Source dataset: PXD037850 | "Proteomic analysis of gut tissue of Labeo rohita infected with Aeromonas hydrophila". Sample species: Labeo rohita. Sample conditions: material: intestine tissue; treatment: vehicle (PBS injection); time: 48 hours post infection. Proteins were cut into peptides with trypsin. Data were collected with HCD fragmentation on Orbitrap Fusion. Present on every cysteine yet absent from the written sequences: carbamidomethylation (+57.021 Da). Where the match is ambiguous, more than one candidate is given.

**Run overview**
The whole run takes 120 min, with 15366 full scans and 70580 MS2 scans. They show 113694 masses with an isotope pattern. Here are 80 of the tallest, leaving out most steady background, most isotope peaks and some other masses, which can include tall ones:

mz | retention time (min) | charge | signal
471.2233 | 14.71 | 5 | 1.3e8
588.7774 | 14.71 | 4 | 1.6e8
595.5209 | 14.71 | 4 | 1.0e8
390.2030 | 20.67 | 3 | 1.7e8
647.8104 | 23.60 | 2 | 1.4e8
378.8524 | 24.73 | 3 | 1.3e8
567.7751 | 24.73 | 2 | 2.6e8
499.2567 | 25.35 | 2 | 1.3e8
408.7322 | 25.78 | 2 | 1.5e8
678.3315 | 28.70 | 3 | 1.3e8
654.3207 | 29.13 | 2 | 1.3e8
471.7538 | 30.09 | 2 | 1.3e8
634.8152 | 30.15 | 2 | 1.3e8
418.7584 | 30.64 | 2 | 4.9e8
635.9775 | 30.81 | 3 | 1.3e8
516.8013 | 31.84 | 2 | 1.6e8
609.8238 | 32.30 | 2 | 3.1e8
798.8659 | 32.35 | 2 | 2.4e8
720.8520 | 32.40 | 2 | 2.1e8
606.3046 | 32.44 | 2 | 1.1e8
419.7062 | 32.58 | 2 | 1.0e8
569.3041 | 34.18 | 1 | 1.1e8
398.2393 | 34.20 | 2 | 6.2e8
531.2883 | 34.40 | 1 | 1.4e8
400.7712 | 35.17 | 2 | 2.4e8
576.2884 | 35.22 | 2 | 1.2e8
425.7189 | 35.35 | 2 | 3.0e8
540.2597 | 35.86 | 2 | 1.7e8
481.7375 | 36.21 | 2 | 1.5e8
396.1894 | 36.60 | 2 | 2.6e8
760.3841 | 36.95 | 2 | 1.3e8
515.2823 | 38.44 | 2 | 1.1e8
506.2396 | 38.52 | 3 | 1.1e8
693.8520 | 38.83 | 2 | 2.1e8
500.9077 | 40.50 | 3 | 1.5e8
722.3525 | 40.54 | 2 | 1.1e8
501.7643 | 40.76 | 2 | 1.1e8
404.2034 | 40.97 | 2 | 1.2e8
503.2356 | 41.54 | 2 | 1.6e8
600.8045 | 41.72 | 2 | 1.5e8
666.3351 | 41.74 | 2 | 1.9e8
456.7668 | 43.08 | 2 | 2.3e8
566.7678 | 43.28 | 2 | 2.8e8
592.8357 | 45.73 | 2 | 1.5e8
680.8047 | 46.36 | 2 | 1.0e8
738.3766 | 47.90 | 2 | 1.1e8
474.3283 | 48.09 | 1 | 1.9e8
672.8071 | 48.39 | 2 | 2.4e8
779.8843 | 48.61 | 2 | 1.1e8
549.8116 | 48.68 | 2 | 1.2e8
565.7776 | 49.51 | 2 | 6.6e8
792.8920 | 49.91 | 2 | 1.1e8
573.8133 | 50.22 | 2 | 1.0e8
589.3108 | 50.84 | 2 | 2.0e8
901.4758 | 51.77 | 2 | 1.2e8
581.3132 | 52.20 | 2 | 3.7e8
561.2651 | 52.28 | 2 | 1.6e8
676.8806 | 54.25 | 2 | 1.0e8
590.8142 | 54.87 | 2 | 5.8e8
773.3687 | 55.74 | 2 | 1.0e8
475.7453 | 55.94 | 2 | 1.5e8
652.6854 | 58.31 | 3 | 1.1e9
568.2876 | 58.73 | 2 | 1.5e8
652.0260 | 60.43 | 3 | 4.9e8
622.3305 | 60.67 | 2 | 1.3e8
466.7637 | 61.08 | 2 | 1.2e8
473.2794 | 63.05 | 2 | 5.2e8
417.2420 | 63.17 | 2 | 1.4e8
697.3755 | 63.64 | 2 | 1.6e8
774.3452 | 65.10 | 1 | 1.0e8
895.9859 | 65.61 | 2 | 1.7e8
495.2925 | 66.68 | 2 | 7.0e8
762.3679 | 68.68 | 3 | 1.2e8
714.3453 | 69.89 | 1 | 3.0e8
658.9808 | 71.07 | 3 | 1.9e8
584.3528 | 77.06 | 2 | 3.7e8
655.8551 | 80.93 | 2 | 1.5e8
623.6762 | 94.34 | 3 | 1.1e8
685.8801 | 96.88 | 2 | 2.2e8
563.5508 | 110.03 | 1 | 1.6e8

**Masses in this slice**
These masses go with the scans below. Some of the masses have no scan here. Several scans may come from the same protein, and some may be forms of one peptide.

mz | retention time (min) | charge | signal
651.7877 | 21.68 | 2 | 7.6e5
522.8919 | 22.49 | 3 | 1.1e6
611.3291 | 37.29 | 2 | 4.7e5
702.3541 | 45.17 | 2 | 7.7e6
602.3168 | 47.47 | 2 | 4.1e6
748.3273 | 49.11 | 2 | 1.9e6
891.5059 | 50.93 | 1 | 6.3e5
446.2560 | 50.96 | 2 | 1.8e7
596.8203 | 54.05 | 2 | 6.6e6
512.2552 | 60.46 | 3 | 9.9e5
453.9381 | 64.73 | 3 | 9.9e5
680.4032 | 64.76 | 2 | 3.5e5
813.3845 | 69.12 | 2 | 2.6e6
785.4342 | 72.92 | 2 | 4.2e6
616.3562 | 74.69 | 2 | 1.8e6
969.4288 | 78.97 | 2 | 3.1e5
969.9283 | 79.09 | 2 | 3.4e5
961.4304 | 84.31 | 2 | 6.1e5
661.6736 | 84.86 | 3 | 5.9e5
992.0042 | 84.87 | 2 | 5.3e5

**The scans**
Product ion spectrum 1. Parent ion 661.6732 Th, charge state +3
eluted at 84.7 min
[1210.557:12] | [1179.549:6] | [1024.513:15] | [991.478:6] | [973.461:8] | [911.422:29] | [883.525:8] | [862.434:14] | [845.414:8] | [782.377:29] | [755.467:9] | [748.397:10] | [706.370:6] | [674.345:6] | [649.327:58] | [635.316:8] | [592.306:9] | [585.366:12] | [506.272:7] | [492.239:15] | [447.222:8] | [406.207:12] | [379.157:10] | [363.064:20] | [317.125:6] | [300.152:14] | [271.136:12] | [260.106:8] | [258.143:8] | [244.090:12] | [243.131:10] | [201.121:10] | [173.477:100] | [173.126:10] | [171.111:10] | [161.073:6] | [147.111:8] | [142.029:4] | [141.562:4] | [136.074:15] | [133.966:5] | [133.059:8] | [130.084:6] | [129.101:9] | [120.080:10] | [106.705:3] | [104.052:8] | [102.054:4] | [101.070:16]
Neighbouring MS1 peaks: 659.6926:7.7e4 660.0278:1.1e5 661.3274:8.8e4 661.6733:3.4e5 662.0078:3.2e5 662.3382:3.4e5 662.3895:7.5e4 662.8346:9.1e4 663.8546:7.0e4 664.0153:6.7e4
Interpretation: YSQLLSIGMQNVGSVMQK
ID confidence: highly likely, 90%
Protein: Collagen alpha-6(VI) chain (H4Q32_017381, A0ABQ8LZM1)
Peak labels:
y6: 649.327
Q immonium: 101.070
Y immonium: 136.074
b4: 492.239
y8: 862.434
int. NVG: 271.136
y3: 406.207
b3: 379.157
y7: 748.397
y5: 592.306
y1-H2O: 129.101
y1: 147.111
y2-NH3: 258.143
y9-NH3: 973.461
M immonium: 104.052
y8-NH3: 845.414
int. GMQ: 317.125
b6-H2O: 674.345
y1-NH3: 130.084
Probably mixed in: LGELEFESLMR [z=2] - b2 171.111, b3 300.152, y4 506.272, y6 782.377, y7 911.422, y10 1210.557

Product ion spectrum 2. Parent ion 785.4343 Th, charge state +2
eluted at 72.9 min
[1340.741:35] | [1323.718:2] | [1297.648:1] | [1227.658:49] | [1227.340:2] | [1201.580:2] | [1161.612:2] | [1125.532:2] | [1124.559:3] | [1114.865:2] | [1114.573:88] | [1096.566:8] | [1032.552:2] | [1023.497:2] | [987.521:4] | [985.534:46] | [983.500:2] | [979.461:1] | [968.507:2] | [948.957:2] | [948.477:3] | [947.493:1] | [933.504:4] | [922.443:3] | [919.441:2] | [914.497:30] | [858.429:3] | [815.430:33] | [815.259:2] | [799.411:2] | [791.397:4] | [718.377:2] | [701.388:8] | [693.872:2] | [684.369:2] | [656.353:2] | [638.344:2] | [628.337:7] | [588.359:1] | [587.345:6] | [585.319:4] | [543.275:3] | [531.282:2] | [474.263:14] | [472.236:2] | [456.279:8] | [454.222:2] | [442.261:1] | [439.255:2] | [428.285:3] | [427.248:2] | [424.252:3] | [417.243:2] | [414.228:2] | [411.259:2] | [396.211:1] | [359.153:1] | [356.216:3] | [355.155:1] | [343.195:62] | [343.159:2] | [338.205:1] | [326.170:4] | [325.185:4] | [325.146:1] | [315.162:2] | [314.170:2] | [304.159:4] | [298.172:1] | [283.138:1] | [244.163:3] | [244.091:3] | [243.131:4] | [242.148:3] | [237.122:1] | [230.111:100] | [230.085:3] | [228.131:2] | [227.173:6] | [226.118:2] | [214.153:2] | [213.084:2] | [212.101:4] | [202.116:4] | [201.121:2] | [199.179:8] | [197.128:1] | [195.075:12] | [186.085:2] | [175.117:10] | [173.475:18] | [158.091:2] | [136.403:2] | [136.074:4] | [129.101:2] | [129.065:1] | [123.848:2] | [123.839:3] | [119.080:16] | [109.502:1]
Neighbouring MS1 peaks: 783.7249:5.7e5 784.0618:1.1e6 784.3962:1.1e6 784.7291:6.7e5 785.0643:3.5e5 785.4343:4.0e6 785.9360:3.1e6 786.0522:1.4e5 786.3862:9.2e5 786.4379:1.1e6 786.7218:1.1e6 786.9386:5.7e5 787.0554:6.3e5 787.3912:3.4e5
Interpretation: TQLIEAVNNIGLER
ID confidence: almost certain, 99%
Protein: Collagen alpha-6(VI) chain (H4Q32_017381, A0ABQ8LZM1)
Peak labels:
b2: 230.111
y10: 1114.573
b3: 343.195
y11: 1227.658
y9: 985.534
y12: 1340.741
y7: 815.430
y8: 914.497
y4: 474.263
y1: 175.117
int. LI-CO: 199.179
y6: 701.388
y10-H2O: 1096.566
b4: 456.279
y5: 587.345
int. LI: 227.173
y2: 304.159
b3-NH3: 326.170
b5: 585.319
b2-H2O: 212.101
a2: 202.116
int. IE: 243.131
b3-H2O: 325.185
int. LIE: 356.216
int. QL: 242.148
a4: 428.285
y3: 417.243
y1-NH3: 158.091
y12-NH3: 1323.718
b2-NH3: 213.084
b6-H2O: 638.344
b6: 656.353
int. QL-CO: 214.153
y9-NH3: 968.507
int. NI: 228.131
b4-NH3: 439.255
int. IEA: 314.170
b9: 983.500
int. LIE-H2O: 338.205

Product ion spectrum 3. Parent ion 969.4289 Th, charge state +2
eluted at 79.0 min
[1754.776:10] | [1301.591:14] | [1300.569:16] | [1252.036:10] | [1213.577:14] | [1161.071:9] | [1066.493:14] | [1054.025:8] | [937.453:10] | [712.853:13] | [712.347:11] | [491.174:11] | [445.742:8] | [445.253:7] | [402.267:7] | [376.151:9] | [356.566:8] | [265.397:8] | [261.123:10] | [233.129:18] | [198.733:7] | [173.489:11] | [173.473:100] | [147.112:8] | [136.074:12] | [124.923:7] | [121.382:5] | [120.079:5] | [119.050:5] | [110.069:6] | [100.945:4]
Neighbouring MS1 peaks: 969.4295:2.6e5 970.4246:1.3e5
Interpretation: M(+15.99)LDDFSFEEYNEGVVK
ID confidence: almost certain, 99%
Protein: Collagen alpha-6(VI) chain (H4Q32_017381, A0ABQ8LZM1)
Peak labels:
a2: 233.129
y11: 1300.569
y10: 1213.577
y9: 1066.493
Y immonium: 136.074
b4: 491.174
b2: 261.123
y8: 937.453
b3: 376.151
y1: 147.112
y4: 402.267
F immonium: 120.079

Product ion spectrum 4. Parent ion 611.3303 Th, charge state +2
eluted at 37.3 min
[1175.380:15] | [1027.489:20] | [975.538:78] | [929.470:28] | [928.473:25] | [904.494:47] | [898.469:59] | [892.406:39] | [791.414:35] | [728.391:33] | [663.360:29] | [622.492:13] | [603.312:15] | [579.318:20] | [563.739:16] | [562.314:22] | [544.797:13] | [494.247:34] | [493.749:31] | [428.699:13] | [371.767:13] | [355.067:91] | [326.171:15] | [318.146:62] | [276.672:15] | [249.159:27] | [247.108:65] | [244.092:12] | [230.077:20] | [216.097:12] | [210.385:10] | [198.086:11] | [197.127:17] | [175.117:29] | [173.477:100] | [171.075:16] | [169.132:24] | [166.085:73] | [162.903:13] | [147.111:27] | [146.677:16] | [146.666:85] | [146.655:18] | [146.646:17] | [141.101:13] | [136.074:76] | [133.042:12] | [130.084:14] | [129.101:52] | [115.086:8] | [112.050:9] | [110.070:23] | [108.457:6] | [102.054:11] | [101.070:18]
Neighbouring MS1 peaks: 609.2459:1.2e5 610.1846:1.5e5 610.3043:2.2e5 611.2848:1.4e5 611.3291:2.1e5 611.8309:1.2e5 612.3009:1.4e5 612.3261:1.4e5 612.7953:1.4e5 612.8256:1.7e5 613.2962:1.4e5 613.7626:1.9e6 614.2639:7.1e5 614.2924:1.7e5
Interpretation: VM(+15.99)ALQTSQSLK
ID confidence: almost certain, 99%
Protein: Collagen alpha-6(VI) chain (H4Q32_017381, A0ABQ8LZM1)
Peak labels:
y9: 975.538
b2: 247.108
b3: 318.146
y1-H2O: 129.101
y8: 904.494
y7: 791.414
y6: 663.360
y1: 147.111
y5: 562.314
Q immonium: 101.070
y1-NH3: 130.084

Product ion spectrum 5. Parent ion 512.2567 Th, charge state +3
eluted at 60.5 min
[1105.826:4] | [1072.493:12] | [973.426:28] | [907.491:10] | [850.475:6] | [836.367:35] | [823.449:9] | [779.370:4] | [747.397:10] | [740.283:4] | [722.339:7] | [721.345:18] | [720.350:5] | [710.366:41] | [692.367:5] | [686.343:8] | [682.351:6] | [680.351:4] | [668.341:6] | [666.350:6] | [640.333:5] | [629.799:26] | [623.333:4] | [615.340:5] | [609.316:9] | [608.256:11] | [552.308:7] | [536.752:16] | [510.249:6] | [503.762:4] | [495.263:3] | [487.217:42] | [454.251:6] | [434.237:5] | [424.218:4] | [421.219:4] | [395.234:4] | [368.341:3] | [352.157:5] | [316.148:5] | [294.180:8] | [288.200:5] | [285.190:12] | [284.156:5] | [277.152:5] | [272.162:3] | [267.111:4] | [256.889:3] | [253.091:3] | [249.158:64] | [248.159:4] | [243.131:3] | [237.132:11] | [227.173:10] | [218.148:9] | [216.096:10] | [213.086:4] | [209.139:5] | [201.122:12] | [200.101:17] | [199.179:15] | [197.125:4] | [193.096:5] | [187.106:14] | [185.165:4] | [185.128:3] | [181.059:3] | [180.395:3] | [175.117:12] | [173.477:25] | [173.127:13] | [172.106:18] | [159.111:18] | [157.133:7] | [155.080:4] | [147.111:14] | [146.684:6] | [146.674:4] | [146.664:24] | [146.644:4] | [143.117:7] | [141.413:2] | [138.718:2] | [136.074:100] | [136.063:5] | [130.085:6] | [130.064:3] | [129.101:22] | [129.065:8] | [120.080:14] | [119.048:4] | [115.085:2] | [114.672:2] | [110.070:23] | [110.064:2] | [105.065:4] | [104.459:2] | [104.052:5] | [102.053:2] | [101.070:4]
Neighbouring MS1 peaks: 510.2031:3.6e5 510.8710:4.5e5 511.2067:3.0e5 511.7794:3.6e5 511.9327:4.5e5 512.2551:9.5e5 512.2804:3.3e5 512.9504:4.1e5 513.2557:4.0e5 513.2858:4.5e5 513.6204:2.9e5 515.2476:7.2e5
Interpretation: YISVVHDLCCIR
ID confidence: almost certain, 99%
Protein: Collagen alpha-6(VI) chain (H4Q32_017381, A0ABQ8LZM1)
Peak labels:
Y immonium: 136.074
a2: 249.158
y7²⁺: 487.217
y6: 836.367
y7: 973.426
y10²⁺: 629.799
H immonium: 110.070
y5: 721.345
y8²⁺: 536.752
y8: 1072.493
y1: 175.117
y4: 608.256
y11²⁺: 686.343
b2: 277.152
y2: 288.200
int. VHD: 352.157

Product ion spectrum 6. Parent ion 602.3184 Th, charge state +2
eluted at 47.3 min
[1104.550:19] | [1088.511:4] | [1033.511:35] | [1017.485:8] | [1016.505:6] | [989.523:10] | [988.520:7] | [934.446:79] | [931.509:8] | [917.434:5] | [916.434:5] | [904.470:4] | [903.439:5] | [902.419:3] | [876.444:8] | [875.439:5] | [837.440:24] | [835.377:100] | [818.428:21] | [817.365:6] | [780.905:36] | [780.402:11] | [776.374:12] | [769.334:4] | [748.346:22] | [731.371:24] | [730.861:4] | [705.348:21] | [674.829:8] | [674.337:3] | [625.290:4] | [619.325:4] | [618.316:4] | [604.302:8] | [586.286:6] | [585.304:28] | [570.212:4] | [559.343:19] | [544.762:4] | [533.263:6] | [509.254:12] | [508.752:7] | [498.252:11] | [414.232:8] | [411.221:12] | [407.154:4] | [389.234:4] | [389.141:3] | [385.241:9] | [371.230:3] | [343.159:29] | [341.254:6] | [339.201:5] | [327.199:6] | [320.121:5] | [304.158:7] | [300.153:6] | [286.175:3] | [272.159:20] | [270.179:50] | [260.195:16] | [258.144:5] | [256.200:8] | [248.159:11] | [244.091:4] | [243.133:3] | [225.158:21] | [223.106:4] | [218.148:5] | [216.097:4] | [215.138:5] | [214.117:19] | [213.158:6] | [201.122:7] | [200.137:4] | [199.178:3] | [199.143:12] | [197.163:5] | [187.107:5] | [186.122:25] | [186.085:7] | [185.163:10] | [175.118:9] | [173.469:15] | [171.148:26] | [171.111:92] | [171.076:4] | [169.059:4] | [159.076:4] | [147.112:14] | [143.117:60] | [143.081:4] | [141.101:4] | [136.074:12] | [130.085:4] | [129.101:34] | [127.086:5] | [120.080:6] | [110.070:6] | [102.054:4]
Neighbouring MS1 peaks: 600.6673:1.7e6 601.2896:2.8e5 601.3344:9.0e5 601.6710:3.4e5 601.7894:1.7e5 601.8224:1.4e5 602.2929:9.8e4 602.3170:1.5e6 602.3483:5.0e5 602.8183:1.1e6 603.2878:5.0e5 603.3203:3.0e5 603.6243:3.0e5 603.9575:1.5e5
Interpretation: VAVVSYSSYTK
ID confidence: almost certain, 99%
Protein: Collagen alpha-6(VI) chain (H4Q32_017381, A0ABQ8LZM1)
Peak labels:
y7: 835.377
b2: 171.111
y8: 934.446
a2: 143.117
b3: 270.179
y9: 1033.511
y1-H2O: 129.101
int. VV-CO: 171.148
y6: 748.346
y10: 1104.550
y1: 147.112
Y immonium: 136.074
int. VV: 199.143
y3: 411.221
y4: 498.252
y2: 248.159
y7-H2O: 817.365
y8-H2O+i: 917.434
y8-H2O: 916.434
int. VS: 187.107
y1-NH3: 130.085
int. VVS: 286.175

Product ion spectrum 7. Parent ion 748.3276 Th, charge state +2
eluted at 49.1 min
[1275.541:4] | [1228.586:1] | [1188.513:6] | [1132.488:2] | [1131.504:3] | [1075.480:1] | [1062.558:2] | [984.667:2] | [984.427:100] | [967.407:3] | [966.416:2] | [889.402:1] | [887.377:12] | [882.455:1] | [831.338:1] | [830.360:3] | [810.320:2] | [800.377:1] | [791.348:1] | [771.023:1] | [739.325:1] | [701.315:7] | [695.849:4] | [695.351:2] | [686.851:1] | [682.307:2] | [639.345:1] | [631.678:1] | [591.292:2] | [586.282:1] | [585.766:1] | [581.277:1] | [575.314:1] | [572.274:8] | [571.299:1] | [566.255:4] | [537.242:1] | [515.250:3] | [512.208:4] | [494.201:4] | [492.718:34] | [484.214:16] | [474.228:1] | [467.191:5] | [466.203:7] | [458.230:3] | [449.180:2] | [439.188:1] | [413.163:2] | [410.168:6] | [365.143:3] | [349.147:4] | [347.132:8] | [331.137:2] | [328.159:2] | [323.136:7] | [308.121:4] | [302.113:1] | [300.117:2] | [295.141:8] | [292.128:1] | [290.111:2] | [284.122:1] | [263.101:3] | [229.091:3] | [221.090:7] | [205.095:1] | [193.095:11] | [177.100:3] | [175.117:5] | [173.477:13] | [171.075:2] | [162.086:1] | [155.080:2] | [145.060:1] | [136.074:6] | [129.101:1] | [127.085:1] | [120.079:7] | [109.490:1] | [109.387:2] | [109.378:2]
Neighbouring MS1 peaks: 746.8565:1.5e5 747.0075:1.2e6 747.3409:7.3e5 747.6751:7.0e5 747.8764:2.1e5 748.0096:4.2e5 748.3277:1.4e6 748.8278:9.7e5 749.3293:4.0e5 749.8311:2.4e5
Interpretation: GYSGFPGEEGGPGER
ID confidence: almost certain, 99%
Protein: Collagen alpha-6(VI) chain (H4Q32_017381, A0ABQ8LZM1)
Peak labels:
y10: 984.427
y10²⁺: 492.718
a5: 484.214
y9: 887.377
a2: 193.095
y6: 572.274
b4-H2O: 347.132
y7: 701.315
F immonium: 120.079
b2: 221.090
y12: 1188.513
Y immonium: 136.074
y1: 175.117
b5: 512.208
b3: 308.121
y13: 1275.541
b5-H2O: 494.201
y11²⁺: 566.255
b4: 365.143
y11: 1131.504
y8: 830.360
int. GF-CO: 177.100
y10-NH3: 967.407
y4: 458.230
y5: 515.250
b3-H2O: 290.111
int. PGEE: 413.163
int. PG: 155.080
y10-H2O: 966.416
int. SG: 145.060
int. PGE: 284.122
int. PG-CO: 127.085
int. SGF: 292.128
int. GF: 205.095

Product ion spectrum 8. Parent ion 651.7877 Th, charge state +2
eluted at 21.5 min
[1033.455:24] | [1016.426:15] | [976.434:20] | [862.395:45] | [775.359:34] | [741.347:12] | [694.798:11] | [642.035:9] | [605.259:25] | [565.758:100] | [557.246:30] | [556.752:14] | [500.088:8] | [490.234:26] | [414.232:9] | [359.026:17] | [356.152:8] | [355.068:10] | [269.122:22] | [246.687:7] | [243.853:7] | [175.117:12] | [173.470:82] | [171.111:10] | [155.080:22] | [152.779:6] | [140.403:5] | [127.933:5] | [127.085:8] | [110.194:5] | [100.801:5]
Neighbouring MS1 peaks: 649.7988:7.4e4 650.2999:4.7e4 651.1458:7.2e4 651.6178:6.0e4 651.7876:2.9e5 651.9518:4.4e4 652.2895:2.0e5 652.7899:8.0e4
Interpretation: GDPGNSGIDNNSR
ID confidence: almost certain, 99%
Protein: Collagen alpha-6(VI) chain (H4Q32_017381, A0ABQ8LZM1)
Peak labels:
y11²⁺: 565.758
y8: 862.395
y7: 775.359
y11-NH3²⁺: 557.246
y4: 490.234
y5: 605.259
y10: 1033.455
int. PGN: 269.122
int. PG: 155.080
y9: 976.434
y10-NH3: 1016.426
y11-H2O²⁺: 556.752
y1: 175.117
int. GI: 171.111
int. PGNS: 356.152
int. PG-CO: 127.085

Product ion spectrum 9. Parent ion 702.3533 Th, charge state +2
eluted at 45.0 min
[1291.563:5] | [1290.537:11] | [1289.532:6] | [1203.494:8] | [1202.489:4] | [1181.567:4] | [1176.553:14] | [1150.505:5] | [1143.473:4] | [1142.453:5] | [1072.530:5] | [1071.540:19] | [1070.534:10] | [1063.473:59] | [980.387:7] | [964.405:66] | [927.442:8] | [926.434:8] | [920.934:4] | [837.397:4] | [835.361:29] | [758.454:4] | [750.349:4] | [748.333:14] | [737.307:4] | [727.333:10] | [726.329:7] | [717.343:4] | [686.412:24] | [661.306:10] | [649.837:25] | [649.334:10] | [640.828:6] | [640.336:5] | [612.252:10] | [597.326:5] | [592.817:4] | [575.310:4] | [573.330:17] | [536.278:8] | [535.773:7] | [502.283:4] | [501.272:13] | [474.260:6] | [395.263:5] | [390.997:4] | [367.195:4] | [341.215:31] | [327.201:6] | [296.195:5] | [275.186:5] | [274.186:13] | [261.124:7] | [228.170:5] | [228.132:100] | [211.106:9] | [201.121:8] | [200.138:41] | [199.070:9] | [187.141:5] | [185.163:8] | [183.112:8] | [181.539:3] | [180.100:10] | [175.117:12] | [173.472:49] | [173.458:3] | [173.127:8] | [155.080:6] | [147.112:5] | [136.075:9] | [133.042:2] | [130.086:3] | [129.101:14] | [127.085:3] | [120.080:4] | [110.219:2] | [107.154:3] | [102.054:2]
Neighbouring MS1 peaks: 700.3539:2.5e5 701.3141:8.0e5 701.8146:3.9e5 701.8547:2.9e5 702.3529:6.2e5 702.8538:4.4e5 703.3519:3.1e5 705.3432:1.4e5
Interpretation: INIVESSCPTGAR
ID confidence: almost certain, 99%
Protein: Collagen alpha-6(VI) chain (H4Q32_017381, A0ABQ8LZM1)
Peak labels:
b2: 228.132
y9: 964.405
y10: 1063.473
a2: 200.138
b3: 341.215
y8: 835.361
y7: 748.333
y11: 1176.553
y5: 501.272
y1: 175.117
y6: 661.306
b2-NH3: 211.106
int. NIV: 327.201
C(cam) immonium: 133.042
E immonium: 102.054

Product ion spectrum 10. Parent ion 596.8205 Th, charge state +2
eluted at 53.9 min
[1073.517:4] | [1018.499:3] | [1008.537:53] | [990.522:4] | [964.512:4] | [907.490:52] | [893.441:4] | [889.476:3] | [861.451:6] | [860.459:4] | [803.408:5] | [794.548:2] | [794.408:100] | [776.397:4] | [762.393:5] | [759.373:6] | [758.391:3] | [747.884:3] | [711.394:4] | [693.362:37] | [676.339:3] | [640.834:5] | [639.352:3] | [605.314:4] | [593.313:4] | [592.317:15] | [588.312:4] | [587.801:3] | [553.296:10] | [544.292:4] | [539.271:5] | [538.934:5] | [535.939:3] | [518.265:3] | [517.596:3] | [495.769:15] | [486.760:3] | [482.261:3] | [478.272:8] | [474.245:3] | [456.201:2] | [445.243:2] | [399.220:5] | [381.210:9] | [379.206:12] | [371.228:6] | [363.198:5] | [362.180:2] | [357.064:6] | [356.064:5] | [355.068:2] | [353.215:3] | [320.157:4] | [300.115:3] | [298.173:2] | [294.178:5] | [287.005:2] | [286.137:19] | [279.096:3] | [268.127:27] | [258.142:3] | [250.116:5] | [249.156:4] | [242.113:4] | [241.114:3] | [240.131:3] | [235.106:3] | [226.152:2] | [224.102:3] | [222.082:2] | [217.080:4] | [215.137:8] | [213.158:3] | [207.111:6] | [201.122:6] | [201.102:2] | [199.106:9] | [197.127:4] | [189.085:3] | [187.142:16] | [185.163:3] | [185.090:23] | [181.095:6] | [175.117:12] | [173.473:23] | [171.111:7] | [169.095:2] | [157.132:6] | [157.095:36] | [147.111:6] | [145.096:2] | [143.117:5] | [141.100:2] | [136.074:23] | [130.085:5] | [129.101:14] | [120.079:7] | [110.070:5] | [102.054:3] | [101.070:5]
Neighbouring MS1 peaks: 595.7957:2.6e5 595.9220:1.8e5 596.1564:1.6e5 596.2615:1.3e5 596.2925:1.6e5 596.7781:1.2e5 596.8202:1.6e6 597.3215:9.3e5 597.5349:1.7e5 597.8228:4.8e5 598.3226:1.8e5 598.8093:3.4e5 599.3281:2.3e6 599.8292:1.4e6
Interpretation: SPTLTTNVGFR
ID confidence: almost certain, 99%
Protein: Collagen alpha-6(VI) chain (H4Q32_017381, A0ABQ8LZM1)
Peak labels:
y7: 794.408
y9: 1008.537
y8: 907.490
y6: 693.362
a2: 157.095
b3-H2O: 268.127
b2: 185.090
b3: 286.137
int. TL-CO: 187.142
y5: 592.317
y9-H2O²⁺: 495.769
y3: 379.206
y1: 175.117
y10²⁺: 553.296
int. PT: 199.106
b4-H2O: 381.210
int. TL: 215.137
y4: 478.272
F immonium: 120.079
int. PT-CO: 171.111
int. PT-H2O: 181.095
a4: 371.228
b4: 399.220
y9-H2O: 990.522
y10-H2O²⁺: 544.292
int. TL-H2O: 197.127
y7-H2O: 776.397
y8-H2O: 889.476
a3: 258.142
y6-NH3: 676.339
b5-H2O: 482.261
y3-NH3: 362.180
y8-H2O²⁺: 445.243

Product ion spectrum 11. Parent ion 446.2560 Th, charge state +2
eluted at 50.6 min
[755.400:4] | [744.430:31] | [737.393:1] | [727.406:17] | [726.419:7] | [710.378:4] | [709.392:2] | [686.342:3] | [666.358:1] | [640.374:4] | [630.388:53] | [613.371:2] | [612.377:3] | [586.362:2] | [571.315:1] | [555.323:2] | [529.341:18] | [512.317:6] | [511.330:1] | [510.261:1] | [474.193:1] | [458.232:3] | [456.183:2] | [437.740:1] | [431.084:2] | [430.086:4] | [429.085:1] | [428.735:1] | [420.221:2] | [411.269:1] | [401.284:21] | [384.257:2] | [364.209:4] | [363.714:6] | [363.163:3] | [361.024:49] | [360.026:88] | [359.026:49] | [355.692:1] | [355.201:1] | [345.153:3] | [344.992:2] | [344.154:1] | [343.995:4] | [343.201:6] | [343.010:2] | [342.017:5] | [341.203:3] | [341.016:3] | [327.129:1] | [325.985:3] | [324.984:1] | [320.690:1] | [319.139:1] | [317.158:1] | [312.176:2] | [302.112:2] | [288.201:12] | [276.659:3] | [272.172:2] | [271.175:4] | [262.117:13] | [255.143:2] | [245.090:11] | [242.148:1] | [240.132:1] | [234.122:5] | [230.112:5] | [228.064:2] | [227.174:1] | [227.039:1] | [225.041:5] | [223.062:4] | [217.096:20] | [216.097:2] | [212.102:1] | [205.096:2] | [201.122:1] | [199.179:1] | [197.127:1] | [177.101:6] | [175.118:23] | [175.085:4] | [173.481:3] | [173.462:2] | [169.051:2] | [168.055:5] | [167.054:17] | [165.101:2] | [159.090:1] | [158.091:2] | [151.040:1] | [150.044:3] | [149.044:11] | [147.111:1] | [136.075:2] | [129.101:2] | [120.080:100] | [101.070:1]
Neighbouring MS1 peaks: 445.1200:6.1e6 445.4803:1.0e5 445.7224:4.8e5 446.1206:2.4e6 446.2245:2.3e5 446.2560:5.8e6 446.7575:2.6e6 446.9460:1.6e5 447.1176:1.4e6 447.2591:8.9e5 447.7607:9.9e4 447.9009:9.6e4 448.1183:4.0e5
Interpretation: FNTQLLR
ID confidence: almost certain, 99%
Protein: Collagen alpha-6(VI) chain (H4Q32_017381, A0ABQ8LZM1)
Peak labels:
F immonium: 120.080
y5: 630.388
y6: 744.430
y1: 175.118
y3: 401.284
y4: 529.341
y6-NH3: 727.406
b2: 262.117
y2: 288.201
b2-NH3: 245.090
y6-H2O: 726.419
y4-NH3: 512.317
y6-H2O²⁺: 363.714
a2: 234.122
int. TQ: 230.112
y6-NH3²⁺: 364.209
y2-NH3: 271.175
y5-H2O: 612.377
b3: 363.163
b3-H2O: 345.153
y1-NH3: 158.091
y3-NH3: 384.257
int. NT: 216.097
Q immonium: 101.070
int. LL: 227.174
int. TQ-H2O: 212.102
int. LL-CO: 199.179
y4-H2O: 511.330
int. QL: 242.148
prec-NH3²⁺: 437.740
int. NTQ: 344.154
b4-NH3: 474.193

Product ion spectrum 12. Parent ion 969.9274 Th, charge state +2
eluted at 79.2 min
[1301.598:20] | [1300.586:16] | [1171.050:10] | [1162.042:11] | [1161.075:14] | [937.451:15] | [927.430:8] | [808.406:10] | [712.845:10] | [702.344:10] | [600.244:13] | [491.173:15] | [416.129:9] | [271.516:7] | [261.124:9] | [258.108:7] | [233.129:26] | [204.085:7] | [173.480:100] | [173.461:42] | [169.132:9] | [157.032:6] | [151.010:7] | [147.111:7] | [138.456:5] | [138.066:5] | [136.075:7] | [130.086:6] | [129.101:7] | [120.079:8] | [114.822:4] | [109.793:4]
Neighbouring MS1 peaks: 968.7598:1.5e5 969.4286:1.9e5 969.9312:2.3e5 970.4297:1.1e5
Interpretation: M(+15.99)LDDFSFEEYNEGVVK with an M+1 precursor
ID confidence: highly likely, 90%
Protein: Collagen alpha-6(VI) chain (H4Q32_017381, A0ABQ8LZM1)
Peak labels:
a2: 233.129
y11+i: 1301.598
y11: 1300.586
y8: 937.451
b4: 491.173
y7: 808.406
b2: 261.124
F immonium: 120.079
y1: 147.111
Y immonium: 136.075
y1-H2O: 129.101
y1-NH3: 130.086

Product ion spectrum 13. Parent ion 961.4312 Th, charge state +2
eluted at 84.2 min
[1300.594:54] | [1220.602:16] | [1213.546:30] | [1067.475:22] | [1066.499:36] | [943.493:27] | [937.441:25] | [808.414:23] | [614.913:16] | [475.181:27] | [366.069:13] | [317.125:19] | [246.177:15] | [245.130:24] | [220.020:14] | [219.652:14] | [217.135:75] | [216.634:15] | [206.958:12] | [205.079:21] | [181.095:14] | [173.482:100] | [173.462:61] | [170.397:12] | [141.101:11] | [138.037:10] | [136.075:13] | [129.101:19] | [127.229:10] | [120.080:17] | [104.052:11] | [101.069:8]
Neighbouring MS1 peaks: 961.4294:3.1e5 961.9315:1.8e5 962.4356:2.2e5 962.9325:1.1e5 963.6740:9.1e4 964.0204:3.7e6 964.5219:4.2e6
Compared with scan 3, this peptide measures about 16.00 Da lighter. The peaks in common include that scan's y9 and y11. Shifted by that mass: scan 3's b2 to 245.130, b4 to 475.181.
Interpretation: MLDDFSFEEYNEGVVK
ID confidence: highly likely, 90%
Protein: Collagen alpha-6(VI) chain (H4Q32_017381, A0ABQ8LZM1)
Peak labels:
a2: 217.135
y11: 1300.594
y9: 1066.499
b4: 475.181
b2: 245.130
y7: 808.414
y1-H2O: 129.101
F immonium: 120.080
y2: 246.177
Y immonium: 136.075
M immonium: 104.052

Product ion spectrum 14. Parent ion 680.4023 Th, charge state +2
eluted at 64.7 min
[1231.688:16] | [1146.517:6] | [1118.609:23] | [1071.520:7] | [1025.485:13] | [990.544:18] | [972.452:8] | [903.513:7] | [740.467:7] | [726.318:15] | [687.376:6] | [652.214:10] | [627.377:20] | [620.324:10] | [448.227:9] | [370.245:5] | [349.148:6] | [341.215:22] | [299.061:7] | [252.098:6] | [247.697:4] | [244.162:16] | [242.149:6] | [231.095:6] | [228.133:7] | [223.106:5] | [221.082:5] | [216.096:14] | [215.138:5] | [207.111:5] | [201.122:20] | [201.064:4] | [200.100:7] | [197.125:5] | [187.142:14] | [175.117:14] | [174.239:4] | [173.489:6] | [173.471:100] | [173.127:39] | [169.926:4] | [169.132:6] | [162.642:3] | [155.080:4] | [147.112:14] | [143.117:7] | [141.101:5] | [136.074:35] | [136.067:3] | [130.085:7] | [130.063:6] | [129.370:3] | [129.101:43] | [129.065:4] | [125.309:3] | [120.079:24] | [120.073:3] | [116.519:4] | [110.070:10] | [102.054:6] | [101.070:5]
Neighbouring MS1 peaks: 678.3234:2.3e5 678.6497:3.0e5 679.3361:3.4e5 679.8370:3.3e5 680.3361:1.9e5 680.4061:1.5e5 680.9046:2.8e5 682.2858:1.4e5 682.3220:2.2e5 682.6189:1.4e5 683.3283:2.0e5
Interpretation: KLQSYLPEIIR
ID confidence: almost certain, 99%
Protein: Collagen alpha-6(VI) chain (H4Q32_017381, A0ABQ8LZM1)
Peak labels:
Y immonium: 136.074
y9: 1118.609
y5: 627.377
y8: 990.544
y10: 1231.688
y1: 175.117
b5: 620.324
y7: 903.513
y6: 740.467
E immonium: 102.054
b3: 370.245
Q immonium: 101.070

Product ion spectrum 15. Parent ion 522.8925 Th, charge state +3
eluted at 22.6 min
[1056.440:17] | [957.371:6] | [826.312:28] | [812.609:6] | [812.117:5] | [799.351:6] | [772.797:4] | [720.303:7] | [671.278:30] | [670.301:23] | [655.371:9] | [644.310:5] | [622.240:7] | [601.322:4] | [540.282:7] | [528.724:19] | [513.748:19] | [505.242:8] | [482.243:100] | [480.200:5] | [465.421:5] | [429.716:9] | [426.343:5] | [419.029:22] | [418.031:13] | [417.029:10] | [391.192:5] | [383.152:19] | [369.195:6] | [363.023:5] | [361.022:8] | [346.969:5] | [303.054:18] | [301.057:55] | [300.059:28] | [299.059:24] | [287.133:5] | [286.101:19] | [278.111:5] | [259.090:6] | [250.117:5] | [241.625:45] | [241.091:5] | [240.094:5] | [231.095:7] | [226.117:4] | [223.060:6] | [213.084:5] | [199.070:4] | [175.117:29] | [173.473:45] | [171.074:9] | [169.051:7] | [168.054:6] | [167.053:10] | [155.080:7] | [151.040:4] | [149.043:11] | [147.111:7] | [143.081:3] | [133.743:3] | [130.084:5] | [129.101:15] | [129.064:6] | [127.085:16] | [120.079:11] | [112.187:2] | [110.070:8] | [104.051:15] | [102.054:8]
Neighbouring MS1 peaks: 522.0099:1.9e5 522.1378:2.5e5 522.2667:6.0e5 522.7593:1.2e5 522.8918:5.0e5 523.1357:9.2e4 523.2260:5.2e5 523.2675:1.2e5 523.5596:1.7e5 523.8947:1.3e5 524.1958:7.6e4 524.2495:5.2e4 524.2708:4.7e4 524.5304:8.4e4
Interpretation: AGPP(+15.99)GDP(+15.99)GSEGMP(+15.99)GHR
ID confidence: more likely than not, 70%
Protein: Collagen alpha-6(VI) chain (H4Q32_017381, A0ABQ8LZM1), if the peptide is right
Peak labels:
y4: 482.243
y4²⁺: 241.625
y1: 175.117
y6: 670.301
int. PP(+15.99)GD: 383.152
int. P(+15.99)GD: 286.101
y10²⁺: 528.724
y10: 1056.440
M immonium: 104.051
H immonium: 110.070
E immonium: 102.054
b2: 129.064
y3: 369.195
y7: 799.351
y14³⁺: 480.200
b3: 226.117

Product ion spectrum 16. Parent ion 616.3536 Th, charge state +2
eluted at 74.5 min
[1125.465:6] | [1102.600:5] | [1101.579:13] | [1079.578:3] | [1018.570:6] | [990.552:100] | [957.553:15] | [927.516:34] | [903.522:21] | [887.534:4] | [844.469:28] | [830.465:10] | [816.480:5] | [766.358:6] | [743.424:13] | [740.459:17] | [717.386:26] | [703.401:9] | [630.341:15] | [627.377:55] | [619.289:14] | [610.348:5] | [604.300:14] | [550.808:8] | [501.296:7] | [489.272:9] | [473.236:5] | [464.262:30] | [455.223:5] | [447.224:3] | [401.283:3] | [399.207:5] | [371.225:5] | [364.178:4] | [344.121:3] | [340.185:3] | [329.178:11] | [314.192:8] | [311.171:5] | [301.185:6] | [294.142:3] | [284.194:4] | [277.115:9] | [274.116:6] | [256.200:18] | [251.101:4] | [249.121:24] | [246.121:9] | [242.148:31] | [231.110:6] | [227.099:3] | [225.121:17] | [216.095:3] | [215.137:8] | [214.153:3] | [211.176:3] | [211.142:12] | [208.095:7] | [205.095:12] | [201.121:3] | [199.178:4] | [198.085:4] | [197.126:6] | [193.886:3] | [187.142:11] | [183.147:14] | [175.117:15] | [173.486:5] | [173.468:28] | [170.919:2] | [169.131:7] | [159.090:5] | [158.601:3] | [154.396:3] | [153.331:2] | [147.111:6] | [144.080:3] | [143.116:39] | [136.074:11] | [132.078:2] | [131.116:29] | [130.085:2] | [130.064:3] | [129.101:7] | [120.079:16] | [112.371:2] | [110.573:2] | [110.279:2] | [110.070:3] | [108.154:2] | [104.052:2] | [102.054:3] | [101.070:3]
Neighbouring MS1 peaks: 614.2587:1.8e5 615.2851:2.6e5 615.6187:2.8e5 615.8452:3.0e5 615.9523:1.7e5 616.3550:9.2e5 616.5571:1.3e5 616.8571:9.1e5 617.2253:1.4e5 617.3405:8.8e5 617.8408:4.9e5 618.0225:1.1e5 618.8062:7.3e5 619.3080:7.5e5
Against scan 14, the neutral mass is about 128.10 Da lighter. The peaks in common include scan 14's y1, y5, y6, y7 and y8. Shifted by that mass: scan 14's b3 to 242.148 (b2 here).
Interpretation: LQSYLPEIIR
ID confidence: highly likely, 85%
Protein: Collagen alpha-6(VI) chain (H4Q32_017381, A0ABQ8LZM1)
Peak labels:
y8: 990.552
y5: 627.377
b2: 242.148
y7: 903.522
y6: 740.459
b2-NH3: 225.121
y1: 175.117
y9-NH3: 1101.579
Y immonium: 136.074
b3: 329.178
y5²⁺: 314.192
y9-H2O²⁺: 550.808
a3: 301.185
y5-NH3: 610.348
b3-H2O: 311.171
a2: 214.153
int. LPE: 340.185
E immonium: 102.054
y3: 401.283
Q immonium: 101.070

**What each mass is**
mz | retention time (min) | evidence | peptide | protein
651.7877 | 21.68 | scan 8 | GDPGNSGIDNNSR | Collagen alpha-6(VI) chain (A0ABQ8LZM1)
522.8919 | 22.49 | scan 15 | AGPP(+15.99)GDP(+15.99)GSEGMP(+15.99)GHR (uncertain) | Collagen alpha-6(VI) chain (A0ABQ8LZM1), if the peptide is right
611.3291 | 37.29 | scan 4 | VM(+15.99)ALQTSQSLK | Collagen alpha-6(VI) chain (A0ABQ8LZM1)
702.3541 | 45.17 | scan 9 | INIVESSCPTGAR | Collagen alpha-6(VI) chain (A0ABQ8LZM1)
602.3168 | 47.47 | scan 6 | VAVVSYSSYTK | Collagen alpha-6(VI) chain (A0ABQ8LZM1)
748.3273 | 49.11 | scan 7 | GYSGFPGEEGGPGER | Collagen alpha-6(VI) chain (A0ABQ8LZM1)
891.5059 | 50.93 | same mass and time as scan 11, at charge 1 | FNTQLLR | Collagen alpha-6(VI) chain (A0ABQ8LZM1)
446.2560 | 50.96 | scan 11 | FNTQLLR | Collagen alpha-6(VI) chain (A0ABQ8LZM1)
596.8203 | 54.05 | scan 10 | SPTLTTNVGFR | Collagen alpha-6(VI) chain (A0ABQ8LZM1)
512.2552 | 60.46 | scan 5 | YISVVHDLCCIR | Collagen alpha-6(VI) chain (A0ABQ8LZM1)
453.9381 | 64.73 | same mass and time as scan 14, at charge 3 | KLQSYLPEIIR | Collagen alpha-6(VI) chain (A0ABQ8LZM1)
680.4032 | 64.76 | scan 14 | KLQSYLPEIIR | Collagen alpha-6(VI) chain (A0ABQ8LZM1)
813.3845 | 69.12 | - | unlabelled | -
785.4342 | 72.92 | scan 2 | TQLIEAVNNIGLER | Collagen alpha-6(VI) chain (A0ABQ8LZM1)
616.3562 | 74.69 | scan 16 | LQSYLPEIIR | Collagen alpha-6(VI) chain (A0ABQ8LZM1)
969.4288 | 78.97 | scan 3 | M(+15.99)LDDFSFEEYNEGVVK | Collagen alpha-6(VI) chain (A0ABQ8LZM1)
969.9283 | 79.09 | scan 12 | M(+15.99)LDDFSFEEYNEGVVK with an M+1 precursor | Collagen alpha-6(VI) chain (A0ABQ8LZM1)
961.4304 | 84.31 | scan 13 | MLDDFSFEEYNEGVVK | Collagen alpha-6(VI) chain (A0ABQ8LZM1)
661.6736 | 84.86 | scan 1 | YSQLLSIGMQNVGSVMQK | Collagen alpha-6(VI) chain (A0ABQ8LZM1)
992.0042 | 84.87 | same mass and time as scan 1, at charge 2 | YSQLLSIGMQNVGSVMQK | Collagen alpha-6(VI) chain (A0ABQ8LZM1)

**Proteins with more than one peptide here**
- Scans 1, 2, 3, 4, 5, 6, 7, 8, 9, 10, 11, 12, 13, 14 and 16: 13 peptides of Collagen alpha-6(VI) chain (H4Q32_017381, A0ABQ8LZM1). These scans cover residues 1323-1356, 1364-1379, 1381-1398, 1422-1439, 1479-1493, 1575-1587, 1842-1865 and 1877-1890 of its 2437 residues. Scan 15 may belong here too.